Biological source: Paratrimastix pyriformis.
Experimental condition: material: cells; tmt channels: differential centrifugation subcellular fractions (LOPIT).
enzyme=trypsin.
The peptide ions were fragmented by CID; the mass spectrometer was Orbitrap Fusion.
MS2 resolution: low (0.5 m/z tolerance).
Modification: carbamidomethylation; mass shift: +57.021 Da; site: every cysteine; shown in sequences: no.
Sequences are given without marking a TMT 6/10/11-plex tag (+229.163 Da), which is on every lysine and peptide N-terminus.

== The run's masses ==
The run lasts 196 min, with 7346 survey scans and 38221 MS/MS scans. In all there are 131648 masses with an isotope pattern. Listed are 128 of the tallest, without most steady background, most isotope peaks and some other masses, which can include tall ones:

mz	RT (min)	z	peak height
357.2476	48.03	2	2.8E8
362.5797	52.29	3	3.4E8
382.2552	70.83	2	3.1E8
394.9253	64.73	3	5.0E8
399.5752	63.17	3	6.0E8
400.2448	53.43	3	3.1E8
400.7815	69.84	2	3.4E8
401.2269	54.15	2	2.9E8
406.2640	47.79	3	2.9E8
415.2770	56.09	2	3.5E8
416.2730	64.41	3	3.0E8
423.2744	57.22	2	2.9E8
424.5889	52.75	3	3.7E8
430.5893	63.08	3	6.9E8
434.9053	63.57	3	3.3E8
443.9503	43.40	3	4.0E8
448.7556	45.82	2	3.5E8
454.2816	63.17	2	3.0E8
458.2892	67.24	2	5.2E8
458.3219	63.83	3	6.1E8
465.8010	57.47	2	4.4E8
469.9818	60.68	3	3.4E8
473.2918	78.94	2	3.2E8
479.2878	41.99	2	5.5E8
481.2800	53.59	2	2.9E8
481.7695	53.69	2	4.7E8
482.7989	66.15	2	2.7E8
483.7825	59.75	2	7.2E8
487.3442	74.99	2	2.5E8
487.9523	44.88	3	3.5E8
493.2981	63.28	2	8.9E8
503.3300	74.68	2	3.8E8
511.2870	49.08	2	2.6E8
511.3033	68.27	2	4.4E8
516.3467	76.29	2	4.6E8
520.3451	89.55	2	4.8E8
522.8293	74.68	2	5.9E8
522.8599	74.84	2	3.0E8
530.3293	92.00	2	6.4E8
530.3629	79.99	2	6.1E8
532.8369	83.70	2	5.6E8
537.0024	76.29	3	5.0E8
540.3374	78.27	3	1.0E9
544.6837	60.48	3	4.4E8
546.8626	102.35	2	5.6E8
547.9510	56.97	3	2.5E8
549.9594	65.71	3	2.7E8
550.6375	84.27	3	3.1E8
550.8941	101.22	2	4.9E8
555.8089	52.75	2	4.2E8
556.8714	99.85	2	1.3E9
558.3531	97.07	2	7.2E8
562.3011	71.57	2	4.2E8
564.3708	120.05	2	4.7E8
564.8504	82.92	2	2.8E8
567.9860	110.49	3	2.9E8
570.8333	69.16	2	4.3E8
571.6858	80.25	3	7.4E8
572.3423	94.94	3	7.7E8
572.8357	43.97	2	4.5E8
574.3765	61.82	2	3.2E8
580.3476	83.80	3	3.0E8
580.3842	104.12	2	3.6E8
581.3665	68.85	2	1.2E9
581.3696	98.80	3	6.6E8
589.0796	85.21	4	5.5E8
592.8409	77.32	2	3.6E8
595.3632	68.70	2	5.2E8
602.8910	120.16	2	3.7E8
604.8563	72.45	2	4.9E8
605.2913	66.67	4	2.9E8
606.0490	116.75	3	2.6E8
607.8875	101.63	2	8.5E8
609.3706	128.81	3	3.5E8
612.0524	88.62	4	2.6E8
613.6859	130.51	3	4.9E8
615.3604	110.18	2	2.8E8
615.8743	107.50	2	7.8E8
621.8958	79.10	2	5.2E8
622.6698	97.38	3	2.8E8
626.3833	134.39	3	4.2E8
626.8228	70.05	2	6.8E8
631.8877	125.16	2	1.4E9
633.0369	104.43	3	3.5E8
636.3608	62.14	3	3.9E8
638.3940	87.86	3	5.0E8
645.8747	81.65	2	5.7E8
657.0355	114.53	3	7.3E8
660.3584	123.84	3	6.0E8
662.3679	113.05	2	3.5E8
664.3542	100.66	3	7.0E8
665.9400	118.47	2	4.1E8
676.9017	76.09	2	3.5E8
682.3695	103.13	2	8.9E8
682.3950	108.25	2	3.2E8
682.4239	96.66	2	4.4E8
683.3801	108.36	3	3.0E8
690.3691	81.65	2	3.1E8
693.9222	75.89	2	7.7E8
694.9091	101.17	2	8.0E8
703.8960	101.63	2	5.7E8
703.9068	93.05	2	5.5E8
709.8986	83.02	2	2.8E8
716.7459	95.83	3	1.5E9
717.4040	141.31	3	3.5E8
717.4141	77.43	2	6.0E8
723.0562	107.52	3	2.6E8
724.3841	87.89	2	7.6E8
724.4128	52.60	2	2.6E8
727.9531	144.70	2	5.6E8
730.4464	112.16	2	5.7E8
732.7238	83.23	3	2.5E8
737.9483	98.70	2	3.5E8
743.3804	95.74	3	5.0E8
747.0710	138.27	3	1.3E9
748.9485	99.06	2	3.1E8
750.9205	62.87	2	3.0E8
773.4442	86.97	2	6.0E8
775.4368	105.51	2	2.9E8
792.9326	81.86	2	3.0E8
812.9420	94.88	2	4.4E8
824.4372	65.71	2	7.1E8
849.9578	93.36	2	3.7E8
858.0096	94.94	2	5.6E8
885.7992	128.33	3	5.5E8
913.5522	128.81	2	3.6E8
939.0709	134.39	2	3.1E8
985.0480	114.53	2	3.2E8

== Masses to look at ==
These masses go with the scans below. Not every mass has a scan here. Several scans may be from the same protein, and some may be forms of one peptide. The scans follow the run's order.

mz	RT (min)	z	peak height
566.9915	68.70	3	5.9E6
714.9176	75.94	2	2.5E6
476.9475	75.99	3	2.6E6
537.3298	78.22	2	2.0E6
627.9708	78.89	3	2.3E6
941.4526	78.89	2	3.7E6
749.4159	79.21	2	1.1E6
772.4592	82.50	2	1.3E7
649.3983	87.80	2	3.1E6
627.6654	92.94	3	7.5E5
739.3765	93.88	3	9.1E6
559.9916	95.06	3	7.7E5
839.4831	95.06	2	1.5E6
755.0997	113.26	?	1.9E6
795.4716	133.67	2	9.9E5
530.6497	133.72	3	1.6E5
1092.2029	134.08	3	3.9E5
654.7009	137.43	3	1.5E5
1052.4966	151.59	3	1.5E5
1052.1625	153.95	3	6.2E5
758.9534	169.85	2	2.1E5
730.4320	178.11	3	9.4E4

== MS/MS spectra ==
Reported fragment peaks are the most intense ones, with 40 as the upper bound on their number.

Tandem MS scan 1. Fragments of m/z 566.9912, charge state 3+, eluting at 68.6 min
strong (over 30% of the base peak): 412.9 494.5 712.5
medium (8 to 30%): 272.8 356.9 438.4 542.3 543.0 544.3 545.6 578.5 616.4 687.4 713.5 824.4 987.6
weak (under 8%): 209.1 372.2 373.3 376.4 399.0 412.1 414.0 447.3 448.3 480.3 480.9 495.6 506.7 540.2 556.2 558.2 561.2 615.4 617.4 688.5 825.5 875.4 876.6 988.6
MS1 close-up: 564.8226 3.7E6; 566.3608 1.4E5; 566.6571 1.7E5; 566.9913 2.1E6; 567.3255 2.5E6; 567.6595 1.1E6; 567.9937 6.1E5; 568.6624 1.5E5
Match: TGLDAHYPAPAK
Confidence: 99%
Close rivals: none in contention
Protein: Trehalase (PAPYR_6111, A0ABQ8UFV5)
Matched peaks: b7²⁺ 494.5 | b6²⁺ 412.9 | y5 712.5 | y5 iso1 713.5 | y3 544.3 | b4 616.4 | y8²⁺ 542.3 | b8²⁺ 543.0 | b9²⁺ 578.5 | y3²⁺ 272.8 | y5²⁺ 356.9 | y6²⁺ 438.4 | b7 987.6 | b5 687.4 | b6 824.4 | b7 iso1 988.6 | b4 iso1 617.4 | y4 615.4 | y2 447.3 | b6 iso1 825.5 | y1 376.4 | b5 iso1 688.5 | y6 875.4 | parent-H2O³⁺ 561.2 | y2 iso1 448.3

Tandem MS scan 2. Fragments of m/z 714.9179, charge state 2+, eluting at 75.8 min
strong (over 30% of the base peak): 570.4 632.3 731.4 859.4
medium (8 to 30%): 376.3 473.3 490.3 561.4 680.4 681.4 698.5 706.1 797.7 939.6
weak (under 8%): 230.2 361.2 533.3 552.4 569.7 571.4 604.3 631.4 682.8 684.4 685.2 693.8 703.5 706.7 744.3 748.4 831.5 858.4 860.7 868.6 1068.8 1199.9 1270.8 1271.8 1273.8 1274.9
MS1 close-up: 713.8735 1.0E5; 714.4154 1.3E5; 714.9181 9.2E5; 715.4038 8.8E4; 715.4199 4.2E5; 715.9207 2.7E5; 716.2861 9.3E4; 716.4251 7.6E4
Match: MEAAVQPPK
Confidence: 99%
Close rivals: none in contention
Protein: Ribosome assembly protein Noc2 (PAPYR_4195, A0ABQ8UNC4)
Matched peaks: b6 859.4 | y3 570.4 | b5 731.4 | b4 632.3 | y1 376.3 | y4-NH3 681.4 | parent-H2O²⁺ 706.1 | b2 490.3 | b3 561.4 | y4 698.5 | y4-H2O 680.4 | y5 797.7 | y2 473.3 | y7 939.6 | y6 868.6 | a6 831.5 | b1 361.2 | y3 iso1 571.4 | y3-H2O 552.4 | a5 703.5 | a4 604.3 | a3 533.3

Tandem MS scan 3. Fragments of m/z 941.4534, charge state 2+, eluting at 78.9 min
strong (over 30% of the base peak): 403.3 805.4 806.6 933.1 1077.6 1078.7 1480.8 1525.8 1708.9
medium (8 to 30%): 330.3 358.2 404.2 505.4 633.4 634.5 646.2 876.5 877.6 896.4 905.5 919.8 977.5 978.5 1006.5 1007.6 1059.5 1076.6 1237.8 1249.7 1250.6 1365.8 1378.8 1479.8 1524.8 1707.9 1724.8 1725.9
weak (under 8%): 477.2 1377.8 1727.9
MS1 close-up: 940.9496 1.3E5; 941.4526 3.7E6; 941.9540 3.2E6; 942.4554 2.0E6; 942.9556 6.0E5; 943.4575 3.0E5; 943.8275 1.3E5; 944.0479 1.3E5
Match: QFQGDATVCGADIDR
Confidence: 99%
Close rivals: none in contention
Protein: Glycoside hydrolase family 25 protein (PAPYR_7846, A0ABQ8UC13)
Matched peaks: b5 805.4 | y10 1077.6 | y3 403.3 | b3 633.4 | b12 1479.8 | b1 358.2 | b14 1707.9 | b2 505.4 | y12 1249.7 | y14 1524.8 | b8 1076.6 | b6 876.5 | y10-H2O or b8-NH3 1059.5 | y3 iso1 404.2 | y6 646.2 | y8 905.5 | b3 iso1 634.5 | b7 977.5 | y9 1006.5 | y13 iso1 1378.8 | b6 iso1 877.6 | a1 330.3 | y13 1377.8 | a2 477.2

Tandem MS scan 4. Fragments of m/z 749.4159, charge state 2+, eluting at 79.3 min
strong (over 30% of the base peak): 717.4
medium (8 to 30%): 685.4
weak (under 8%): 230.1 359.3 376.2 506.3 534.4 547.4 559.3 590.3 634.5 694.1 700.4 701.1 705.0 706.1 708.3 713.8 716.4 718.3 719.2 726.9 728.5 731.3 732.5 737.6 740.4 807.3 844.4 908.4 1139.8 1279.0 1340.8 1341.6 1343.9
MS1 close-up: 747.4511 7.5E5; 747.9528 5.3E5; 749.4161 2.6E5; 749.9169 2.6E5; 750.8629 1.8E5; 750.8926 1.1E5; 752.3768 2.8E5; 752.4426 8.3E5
Match: ESLM(+15.99)SDLTK
Confidence: 90%
Close rivals: none in contention
Protein: Ribosome assembly protein Noc2 (PAPYR_4195, A0ABQ8UNC4)
Matched peaks: parent-H2O²⁺ 740.4 | y3 590.3 | b6 908.4

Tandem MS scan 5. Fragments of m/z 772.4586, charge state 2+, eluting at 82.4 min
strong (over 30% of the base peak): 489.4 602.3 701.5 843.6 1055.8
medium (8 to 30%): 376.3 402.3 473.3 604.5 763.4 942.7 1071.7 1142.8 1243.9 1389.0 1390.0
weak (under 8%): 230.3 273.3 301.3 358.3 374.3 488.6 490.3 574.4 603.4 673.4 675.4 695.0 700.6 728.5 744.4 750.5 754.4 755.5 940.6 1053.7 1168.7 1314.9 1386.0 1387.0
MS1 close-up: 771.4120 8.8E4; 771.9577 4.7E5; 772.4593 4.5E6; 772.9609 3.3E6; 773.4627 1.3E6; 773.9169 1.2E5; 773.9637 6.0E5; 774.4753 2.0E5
Match: ATAEVAPADLK
Confidence: 99%
Close rivals: none in contention
Protein: Ribosome assembly protein Noc2 (PAPYR_4195, A0ABQ8UNC4)
Matched peaks: y2 489.4 | b5 701.5 | b9 1055.8 | b4 602.3 | y6 843.6 | y7 942.7 | parent-H2O²⁺ 763.4 | y1 376.3 | y10 1243.9 | y3 604.5 | b3 473.3 | y8 1071.7 | y9 1142.8 | b2 402.3 | b1 301.3 | a5 673.4 | y2 iso1 490.3 | a4 574.4 | b10 1168.7 | a6 744.4 | b8 940.6 | a1 273.3 | y4 675.4 | y8-H2O 1053.7 | b4 iso1 603.4 | a2 374.3 | y1-H2O 358.3

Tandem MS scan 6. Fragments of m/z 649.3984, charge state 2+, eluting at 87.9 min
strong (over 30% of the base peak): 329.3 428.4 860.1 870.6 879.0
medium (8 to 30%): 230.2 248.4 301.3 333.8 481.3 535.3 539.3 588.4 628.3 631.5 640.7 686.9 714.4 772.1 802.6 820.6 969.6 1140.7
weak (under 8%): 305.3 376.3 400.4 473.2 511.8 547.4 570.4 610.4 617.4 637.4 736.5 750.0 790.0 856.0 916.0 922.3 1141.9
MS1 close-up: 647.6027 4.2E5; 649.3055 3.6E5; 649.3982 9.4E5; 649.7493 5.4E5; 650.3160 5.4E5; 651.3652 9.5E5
Match: VVPYAYK
Confidence: 70%
Close rivals: none in contention
Protein: Protofilament ribbon protein (PAPYR_1083, A0ABQ8UTJ2), if the peptide is right
Matched peaks: y5 870.6 | b2 428.4 | b1 329.3 | y6 969.6 | parent-H2O²⁺ 640.7 | a1 301.3 | y2 539.3 | y1 376.3 | y3 610.4 | a2 400.4

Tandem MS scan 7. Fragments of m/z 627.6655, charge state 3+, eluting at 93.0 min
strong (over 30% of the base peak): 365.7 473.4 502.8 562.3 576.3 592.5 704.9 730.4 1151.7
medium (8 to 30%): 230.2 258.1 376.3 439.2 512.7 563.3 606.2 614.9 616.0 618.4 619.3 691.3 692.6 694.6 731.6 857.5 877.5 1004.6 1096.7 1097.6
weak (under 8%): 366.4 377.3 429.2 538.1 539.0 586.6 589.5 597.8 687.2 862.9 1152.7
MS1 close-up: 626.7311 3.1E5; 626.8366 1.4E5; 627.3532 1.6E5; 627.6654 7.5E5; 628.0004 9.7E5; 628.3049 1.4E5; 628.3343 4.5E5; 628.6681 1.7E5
Match: HVDIYM(+15.99)FPCPK
Confidence: 99%
Close rivals: none in contention
Protein: Glycoside hydrolase family 25 protein (PAPYR_7846, A0ABQ8UC13)
Matched peaks: b6²⁺ 502.8 | b7²⁺ 576.3 | y4 730.4 | y4²⁺ 365.7 | y2 473.4 | b9²⁺ 704.9 | b7 1151.7 | y5²⁺ 439.2 | b8-H2O²⁺ 616.0 | y5 877.5 | y1 376.3 | b6 1004.6 | b5 857.5 | y6²⁺ 512.7 | b4 694.6 | b5²⁺ 429.2 | b7 iso1 1152.7

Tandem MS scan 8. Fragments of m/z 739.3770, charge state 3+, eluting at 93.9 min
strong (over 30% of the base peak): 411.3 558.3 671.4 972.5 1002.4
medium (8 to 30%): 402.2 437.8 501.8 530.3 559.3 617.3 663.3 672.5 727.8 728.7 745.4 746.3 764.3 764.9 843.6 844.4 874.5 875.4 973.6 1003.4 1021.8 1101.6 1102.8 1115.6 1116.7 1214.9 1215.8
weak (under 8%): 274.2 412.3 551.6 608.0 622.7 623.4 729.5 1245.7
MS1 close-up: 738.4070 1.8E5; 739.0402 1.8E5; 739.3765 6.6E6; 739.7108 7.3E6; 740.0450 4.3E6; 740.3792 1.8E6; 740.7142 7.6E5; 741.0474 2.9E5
Match: no peptide assigned

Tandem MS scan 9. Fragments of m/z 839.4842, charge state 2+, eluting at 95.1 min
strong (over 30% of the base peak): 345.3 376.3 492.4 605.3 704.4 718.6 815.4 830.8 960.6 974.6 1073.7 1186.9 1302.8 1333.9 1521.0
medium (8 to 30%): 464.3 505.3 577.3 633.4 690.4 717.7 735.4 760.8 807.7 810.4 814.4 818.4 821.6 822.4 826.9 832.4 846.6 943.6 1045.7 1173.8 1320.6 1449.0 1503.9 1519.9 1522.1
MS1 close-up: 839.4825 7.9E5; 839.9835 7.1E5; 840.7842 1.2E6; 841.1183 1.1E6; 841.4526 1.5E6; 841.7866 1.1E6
Match: DFIIQQAQEK
Confidence: 99%
Close rivals: none in contention
Protein: Protofilament ribbon protein (PAPYR_1083, A0ABQ8UTJ2)
Matched peaks: parent-H2O²⁺ 830.8 | y7 1073.7 | b3 605.3 | b4 718.6 | y6 960.6 | y4 704.4 | b2 492.4 | b6 974.6 | y1 376.3 | y9 1333.9 | b9 1302.8 | b1 345.3 | y8 1186.9 | b7 1045.7 | y3 633.4 | y2 505.3 | y6-NH3 943.6 | y5 832.4 | b8 1173.8 | a3 577.3 | b5 846.6 | a2 464.3 | y5-H2O 814.4 | a4 690.4

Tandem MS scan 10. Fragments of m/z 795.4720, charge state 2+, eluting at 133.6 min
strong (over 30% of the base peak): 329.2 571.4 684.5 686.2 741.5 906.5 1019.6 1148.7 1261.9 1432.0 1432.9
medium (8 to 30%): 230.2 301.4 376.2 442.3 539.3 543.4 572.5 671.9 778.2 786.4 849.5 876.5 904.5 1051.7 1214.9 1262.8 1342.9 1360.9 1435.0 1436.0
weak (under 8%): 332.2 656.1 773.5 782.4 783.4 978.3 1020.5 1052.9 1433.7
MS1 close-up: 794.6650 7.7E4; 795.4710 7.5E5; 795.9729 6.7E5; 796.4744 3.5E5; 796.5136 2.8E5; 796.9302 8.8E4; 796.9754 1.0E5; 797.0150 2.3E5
Match: VLELGYFYK
Confidence: 99%
Close rivals: none in contention
Protein: UDP-N-acetylglucosamine--dolichyl-phosphate N-acetylglucosaminephosphotransferase (PAPYR_813, A0ABQ8UUJ2)
Matched peaks: y5 906.5 | b3 571.4 | y6 1019.6 | y8 1261.9 | b4 684.5 | y3 686.2 | b5 741.5 | y7 1148.7 | b1 329.2 | y1 376.2 | parent-H2O²⁺ 786.4 | y4 849.5 | b6 904.5 | y2 539.3 | b2 442.3 | b7 1051.7 | y8 iso1 1262.8 | a1 301.4 | a3 543.4 | a6 876.5 | b3 iso1 572.5 | y6 iso1 1020.5 | b7 iso1 1052.9

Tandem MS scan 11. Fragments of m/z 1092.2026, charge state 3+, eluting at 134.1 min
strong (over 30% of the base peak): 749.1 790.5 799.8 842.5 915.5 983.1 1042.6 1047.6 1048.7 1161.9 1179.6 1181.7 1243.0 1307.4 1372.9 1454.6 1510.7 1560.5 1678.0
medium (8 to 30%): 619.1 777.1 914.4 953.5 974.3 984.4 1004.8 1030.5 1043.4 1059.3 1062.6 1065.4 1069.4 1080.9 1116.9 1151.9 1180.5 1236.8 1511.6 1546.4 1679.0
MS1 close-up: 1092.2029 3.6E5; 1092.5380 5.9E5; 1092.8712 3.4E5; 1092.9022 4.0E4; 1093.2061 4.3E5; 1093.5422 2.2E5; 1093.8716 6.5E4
Match: LQELEAEHGPYTPAQAEIDYQMYLVH
Confidence: 99%
Close rivals: none in contention
Protein: Trehalase (PAPYR_6111, A0ABQ8UFV5)
Matched peaks: b19²⁺ 1161.9 | y6 790.5 | b25²⁺ 1560.5 | b23²⁺ 1454.6 | b21²⁺ 1307.4 | b24²⁺ 1510.7 | b22²⁺ 1372.9 | b17²⁺ 1047.6 | b8 1179.6 | b20²⁺ 1243.0 | b5 842.5 | y9 or y20²⁺ 1181.7 | b16²⁺ 983.1 | b11²⁺ 749.1 | b7 1042.6 | b9²⁺ 619.1 | y7 953.5 | b8 iso1 1180.5 | b9 1236.8 | b16-H2O²⁺ 974.3 | y19²⁺ 1116.9

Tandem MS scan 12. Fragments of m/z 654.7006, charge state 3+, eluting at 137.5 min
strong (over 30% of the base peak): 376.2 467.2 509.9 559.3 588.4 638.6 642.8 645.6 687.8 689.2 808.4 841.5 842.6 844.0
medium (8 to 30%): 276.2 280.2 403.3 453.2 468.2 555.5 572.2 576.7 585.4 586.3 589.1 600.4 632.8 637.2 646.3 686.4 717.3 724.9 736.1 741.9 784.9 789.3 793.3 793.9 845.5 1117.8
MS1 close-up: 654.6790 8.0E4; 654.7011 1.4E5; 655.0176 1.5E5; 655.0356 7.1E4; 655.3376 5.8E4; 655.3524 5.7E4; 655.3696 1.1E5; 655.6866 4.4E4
Match: TDIAQFLVQEQLATR
Confidence: 90%
Close rivals: none in contention
Protein: Translation initiation factor SUI1 family protein (PAPYR_11317, A0ABQ8U6V9)
Matched peaks: b12²⁺ 808.4 | b3 or b8²⁺ 559.3 | b10²⁺ 687.8 | b7²⁺ 509.9 | y5 588.4 | b13²⁺ 844.0 | y7 845.5 | y2 276.2 | y6 717.3 | b8 1117.8

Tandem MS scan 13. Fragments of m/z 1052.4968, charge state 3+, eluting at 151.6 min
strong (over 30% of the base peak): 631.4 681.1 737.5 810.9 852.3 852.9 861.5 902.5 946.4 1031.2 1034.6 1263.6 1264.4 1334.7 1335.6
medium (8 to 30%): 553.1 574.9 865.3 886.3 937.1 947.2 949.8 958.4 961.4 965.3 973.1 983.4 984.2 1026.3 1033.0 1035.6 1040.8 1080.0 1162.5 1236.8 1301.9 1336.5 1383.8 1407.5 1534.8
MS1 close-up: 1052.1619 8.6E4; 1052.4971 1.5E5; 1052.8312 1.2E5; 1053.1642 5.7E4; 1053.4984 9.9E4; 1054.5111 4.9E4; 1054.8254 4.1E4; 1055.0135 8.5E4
Match: LFEFNEHDVLFTVATDSM(+15.99)EMYQSR via the M+1 peak
Confidence: 60%
Close rivals: LFEFNEHDVLFTVATDSMEM(+15.99)YQSR via the M+1 peak, 30%
Positional isomers that this scan does not fully resolve.
Protein: Trehalase (PAPYR_6111, A0ABQ8UFV5)
Matched peaks, assuming the first: b8²⁺ 631.4 | b14²⁺ 946.4 | b11²⁺ 810.9 | b10²⁺ 737.5 | b9²⁺ 681.1 | y10 1263.6 | y11 1334.7 | y10 iso1 1264.4 | y11 iso1 1335.6 | b12²⁺ 861.5 | y13 1534.8 | b20²⁺ 1301.9 | y9 1162.5

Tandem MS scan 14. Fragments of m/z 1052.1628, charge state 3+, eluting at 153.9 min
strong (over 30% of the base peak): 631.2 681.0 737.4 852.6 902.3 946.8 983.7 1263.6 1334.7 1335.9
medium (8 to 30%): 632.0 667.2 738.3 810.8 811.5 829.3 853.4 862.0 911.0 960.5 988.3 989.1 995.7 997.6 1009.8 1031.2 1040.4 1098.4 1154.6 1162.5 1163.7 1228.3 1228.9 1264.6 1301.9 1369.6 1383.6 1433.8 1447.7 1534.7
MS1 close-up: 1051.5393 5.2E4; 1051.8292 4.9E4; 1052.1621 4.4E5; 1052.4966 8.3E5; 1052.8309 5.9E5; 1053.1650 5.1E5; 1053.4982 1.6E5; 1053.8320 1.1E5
Match: LFEFNEHDVLFTVATDSMEM(+15.99)YQSR
Confidence: 90%
Close rivals: LFEFNEHDVLFTVATDSM(+15.99)EMYQSR, 5%
Positional isomers that this scan does not fully resolve.
Protein: Trehalase (PAPYR_6111, A0ABQ8UFV5)
Matched peaks, assuming the first: b12-H2O²⁺ or a5 852.6 | b13-H2O²⁺ 902.3 | b10²⁺ 737.4 | b9²⁺ 681.0 | b14²⁺ 946.8 | y11 1334.7 | y10 1263.6 | y11 iso1 1335.9 | b21²⁺ 1383.6 | y10 iso1 1264.6 | y9 1162.5 | b20²⁺ 1301.9 | b17²⁺ 1098.4 | y12 1433.8 | b15-H2O²⁺ 988.3 | b18-H2O²⁺ 1154.6 | y13 1534.7 | b6 1009.8 | b19²⁺ 1228.3 | b13²⁺ 911.0 | y6 829.3 | y7 960.5

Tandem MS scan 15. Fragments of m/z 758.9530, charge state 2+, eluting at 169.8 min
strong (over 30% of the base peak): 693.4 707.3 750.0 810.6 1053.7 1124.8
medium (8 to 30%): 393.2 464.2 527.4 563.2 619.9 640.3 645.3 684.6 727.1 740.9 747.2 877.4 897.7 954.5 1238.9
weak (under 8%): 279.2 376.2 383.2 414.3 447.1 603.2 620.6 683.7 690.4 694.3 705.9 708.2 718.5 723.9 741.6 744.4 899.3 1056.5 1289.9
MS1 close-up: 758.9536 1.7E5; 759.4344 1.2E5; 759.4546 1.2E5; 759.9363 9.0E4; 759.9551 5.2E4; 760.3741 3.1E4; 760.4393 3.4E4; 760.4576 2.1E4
Match: LALLGISGVANM(+15.99)L
Confidence: 99%
Close rivals: none in contention
Protein: Trehalase (PAPYR_6111, A0ABQ8UFV5)
Matched peaks: b6 810.6 | b9 1053.7 | y7 707.3 | parent-H2O²⁺ 750.0 | b10 1124.8 | y4 464.2 | b7 897.7 | y3 393.2 | b4 640.3 | b11 1238.9 | y9 877.4 | b3 527.4 | b8 954.5 | y5 563.2 | y7-NH3 690.4 | y4-NH3 447.1 | y2 279.2 | y6-NH3 603.2 | y3-NH3 376.2 | y7 iso1 708.2 | b2 414.3

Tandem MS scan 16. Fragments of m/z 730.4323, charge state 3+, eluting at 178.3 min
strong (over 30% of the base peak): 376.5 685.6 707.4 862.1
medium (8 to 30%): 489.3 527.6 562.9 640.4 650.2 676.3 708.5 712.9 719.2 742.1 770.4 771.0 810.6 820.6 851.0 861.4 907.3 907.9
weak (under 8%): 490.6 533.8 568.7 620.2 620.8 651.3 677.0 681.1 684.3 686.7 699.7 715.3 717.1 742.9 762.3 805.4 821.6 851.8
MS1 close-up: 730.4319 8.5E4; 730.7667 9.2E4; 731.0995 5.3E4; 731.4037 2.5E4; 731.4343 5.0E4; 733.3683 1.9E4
Match: no peptide assigned

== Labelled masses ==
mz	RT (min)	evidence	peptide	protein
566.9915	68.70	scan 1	TGLDAHYPAPAK	Trehalase (A0ABQ8UFV5)
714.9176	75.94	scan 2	MEAAVQPPK	Ribosome assembly protein Noc2 (A0ABQ8UNC4)
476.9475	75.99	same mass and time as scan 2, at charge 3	MEAAVQPPK	Ribosome assembly protein Noc2 (A0ABQ8UNC4)
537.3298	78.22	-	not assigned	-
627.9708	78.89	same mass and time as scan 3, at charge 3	QFQGDATVCGADIDR	Glycoside hydrolase family 25 protein (A0ABQ8UC13)
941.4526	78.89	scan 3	QFQGDATVCGADIDR	Glycoside hydrolase family 25 protein (A0ABQ8UC13)
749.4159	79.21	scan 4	ESLM(+15.99)SDLTK	Ribosome assembly protein Noc2 (A0ABQ8UNC4)
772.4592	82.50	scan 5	ATAEVAPADLK	Ribosome assembly protein Noc2 (A0ABQ8UNC4)
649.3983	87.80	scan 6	VVPYAYK (uncertain)	Protofilament ribbon protein (A0ABQ8UTJ2), if the peptide is right
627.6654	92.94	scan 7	HVDIYM(+15.99)FPCPK	Glycoside hydrolase family 25 protein (A0ABQ8UC13)
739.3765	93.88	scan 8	not assigned	-
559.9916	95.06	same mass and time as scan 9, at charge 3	DFIIQQAQEK	Protofilament ribbon protein (A0ABQ8UTJ2)
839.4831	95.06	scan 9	DFIIQQAQEK	Protofilament ribbon protein (A0ABQ8UTJ2)
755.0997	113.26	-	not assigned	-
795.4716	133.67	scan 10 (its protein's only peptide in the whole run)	VLELGYFYK	UDP-N-acetylglucosamine--dolichyl-phosphate N-acetylglucosaminephosphotransferase (A0ABQ8UUJ2) (rests on one peptide)
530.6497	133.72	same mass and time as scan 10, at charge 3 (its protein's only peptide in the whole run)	VLELGYFYK	UDP-N-acetylglucosamine--dolichyl-phosphate N-acetylglucosaminephosphotransferase (A0ABQ8UUJ2) (rests on one peptide)
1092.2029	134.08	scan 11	LQELEAEHGPYTPAQAEIDYQMYLVH	Trehalase (A0ABQ8UFV5)
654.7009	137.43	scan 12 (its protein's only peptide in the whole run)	TDIAQFLVQEQLATR	Translation initiation factor SUI1 family protein (A0ABQ8U6V9) (rests on one peptide)
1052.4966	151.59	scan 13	LFEFNEHDVLFTVATDSM(+15.99)EMYQSR via the M+1 peak (site uncertain)	Trehalase (A0ABQ8UFV5)
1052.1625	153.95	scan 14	LFEFNEHDVLFTVATDSMEM(+15.99)YQSR (site uncertain)	Trehalase (A0ABQ8UFV5)
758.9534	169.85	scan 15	LALLGISGVANM(+15.99)L	Trehalase (A0ABQ8UFV5)
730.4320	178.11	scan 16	not assigned	-

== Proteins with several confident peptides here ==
- Scans 1, 11, 13, 14 and 15: 4 peptides of Trehalase (PAPYR_6111, A0ABQ8UFV5). These scans cover residues 922-934, 942-991 and 1058-1069 of its 1071 residues.
- Scans 2, 4 and 5: 3 peptides of Ribosome assembly protein Noc2 (PAPYR_4195, A0ABQ8UNC4). These scans cover residues 583-593, 674-682 and 733-741 of its 1037 residues.
- Scans 3 and 7: 2 peptides of Glycoside hydrolase family 25 protein (PAPYR_7846, A0ABQ8UC13). These scans cover residues 71-81 and 191-205 of its 209 residues.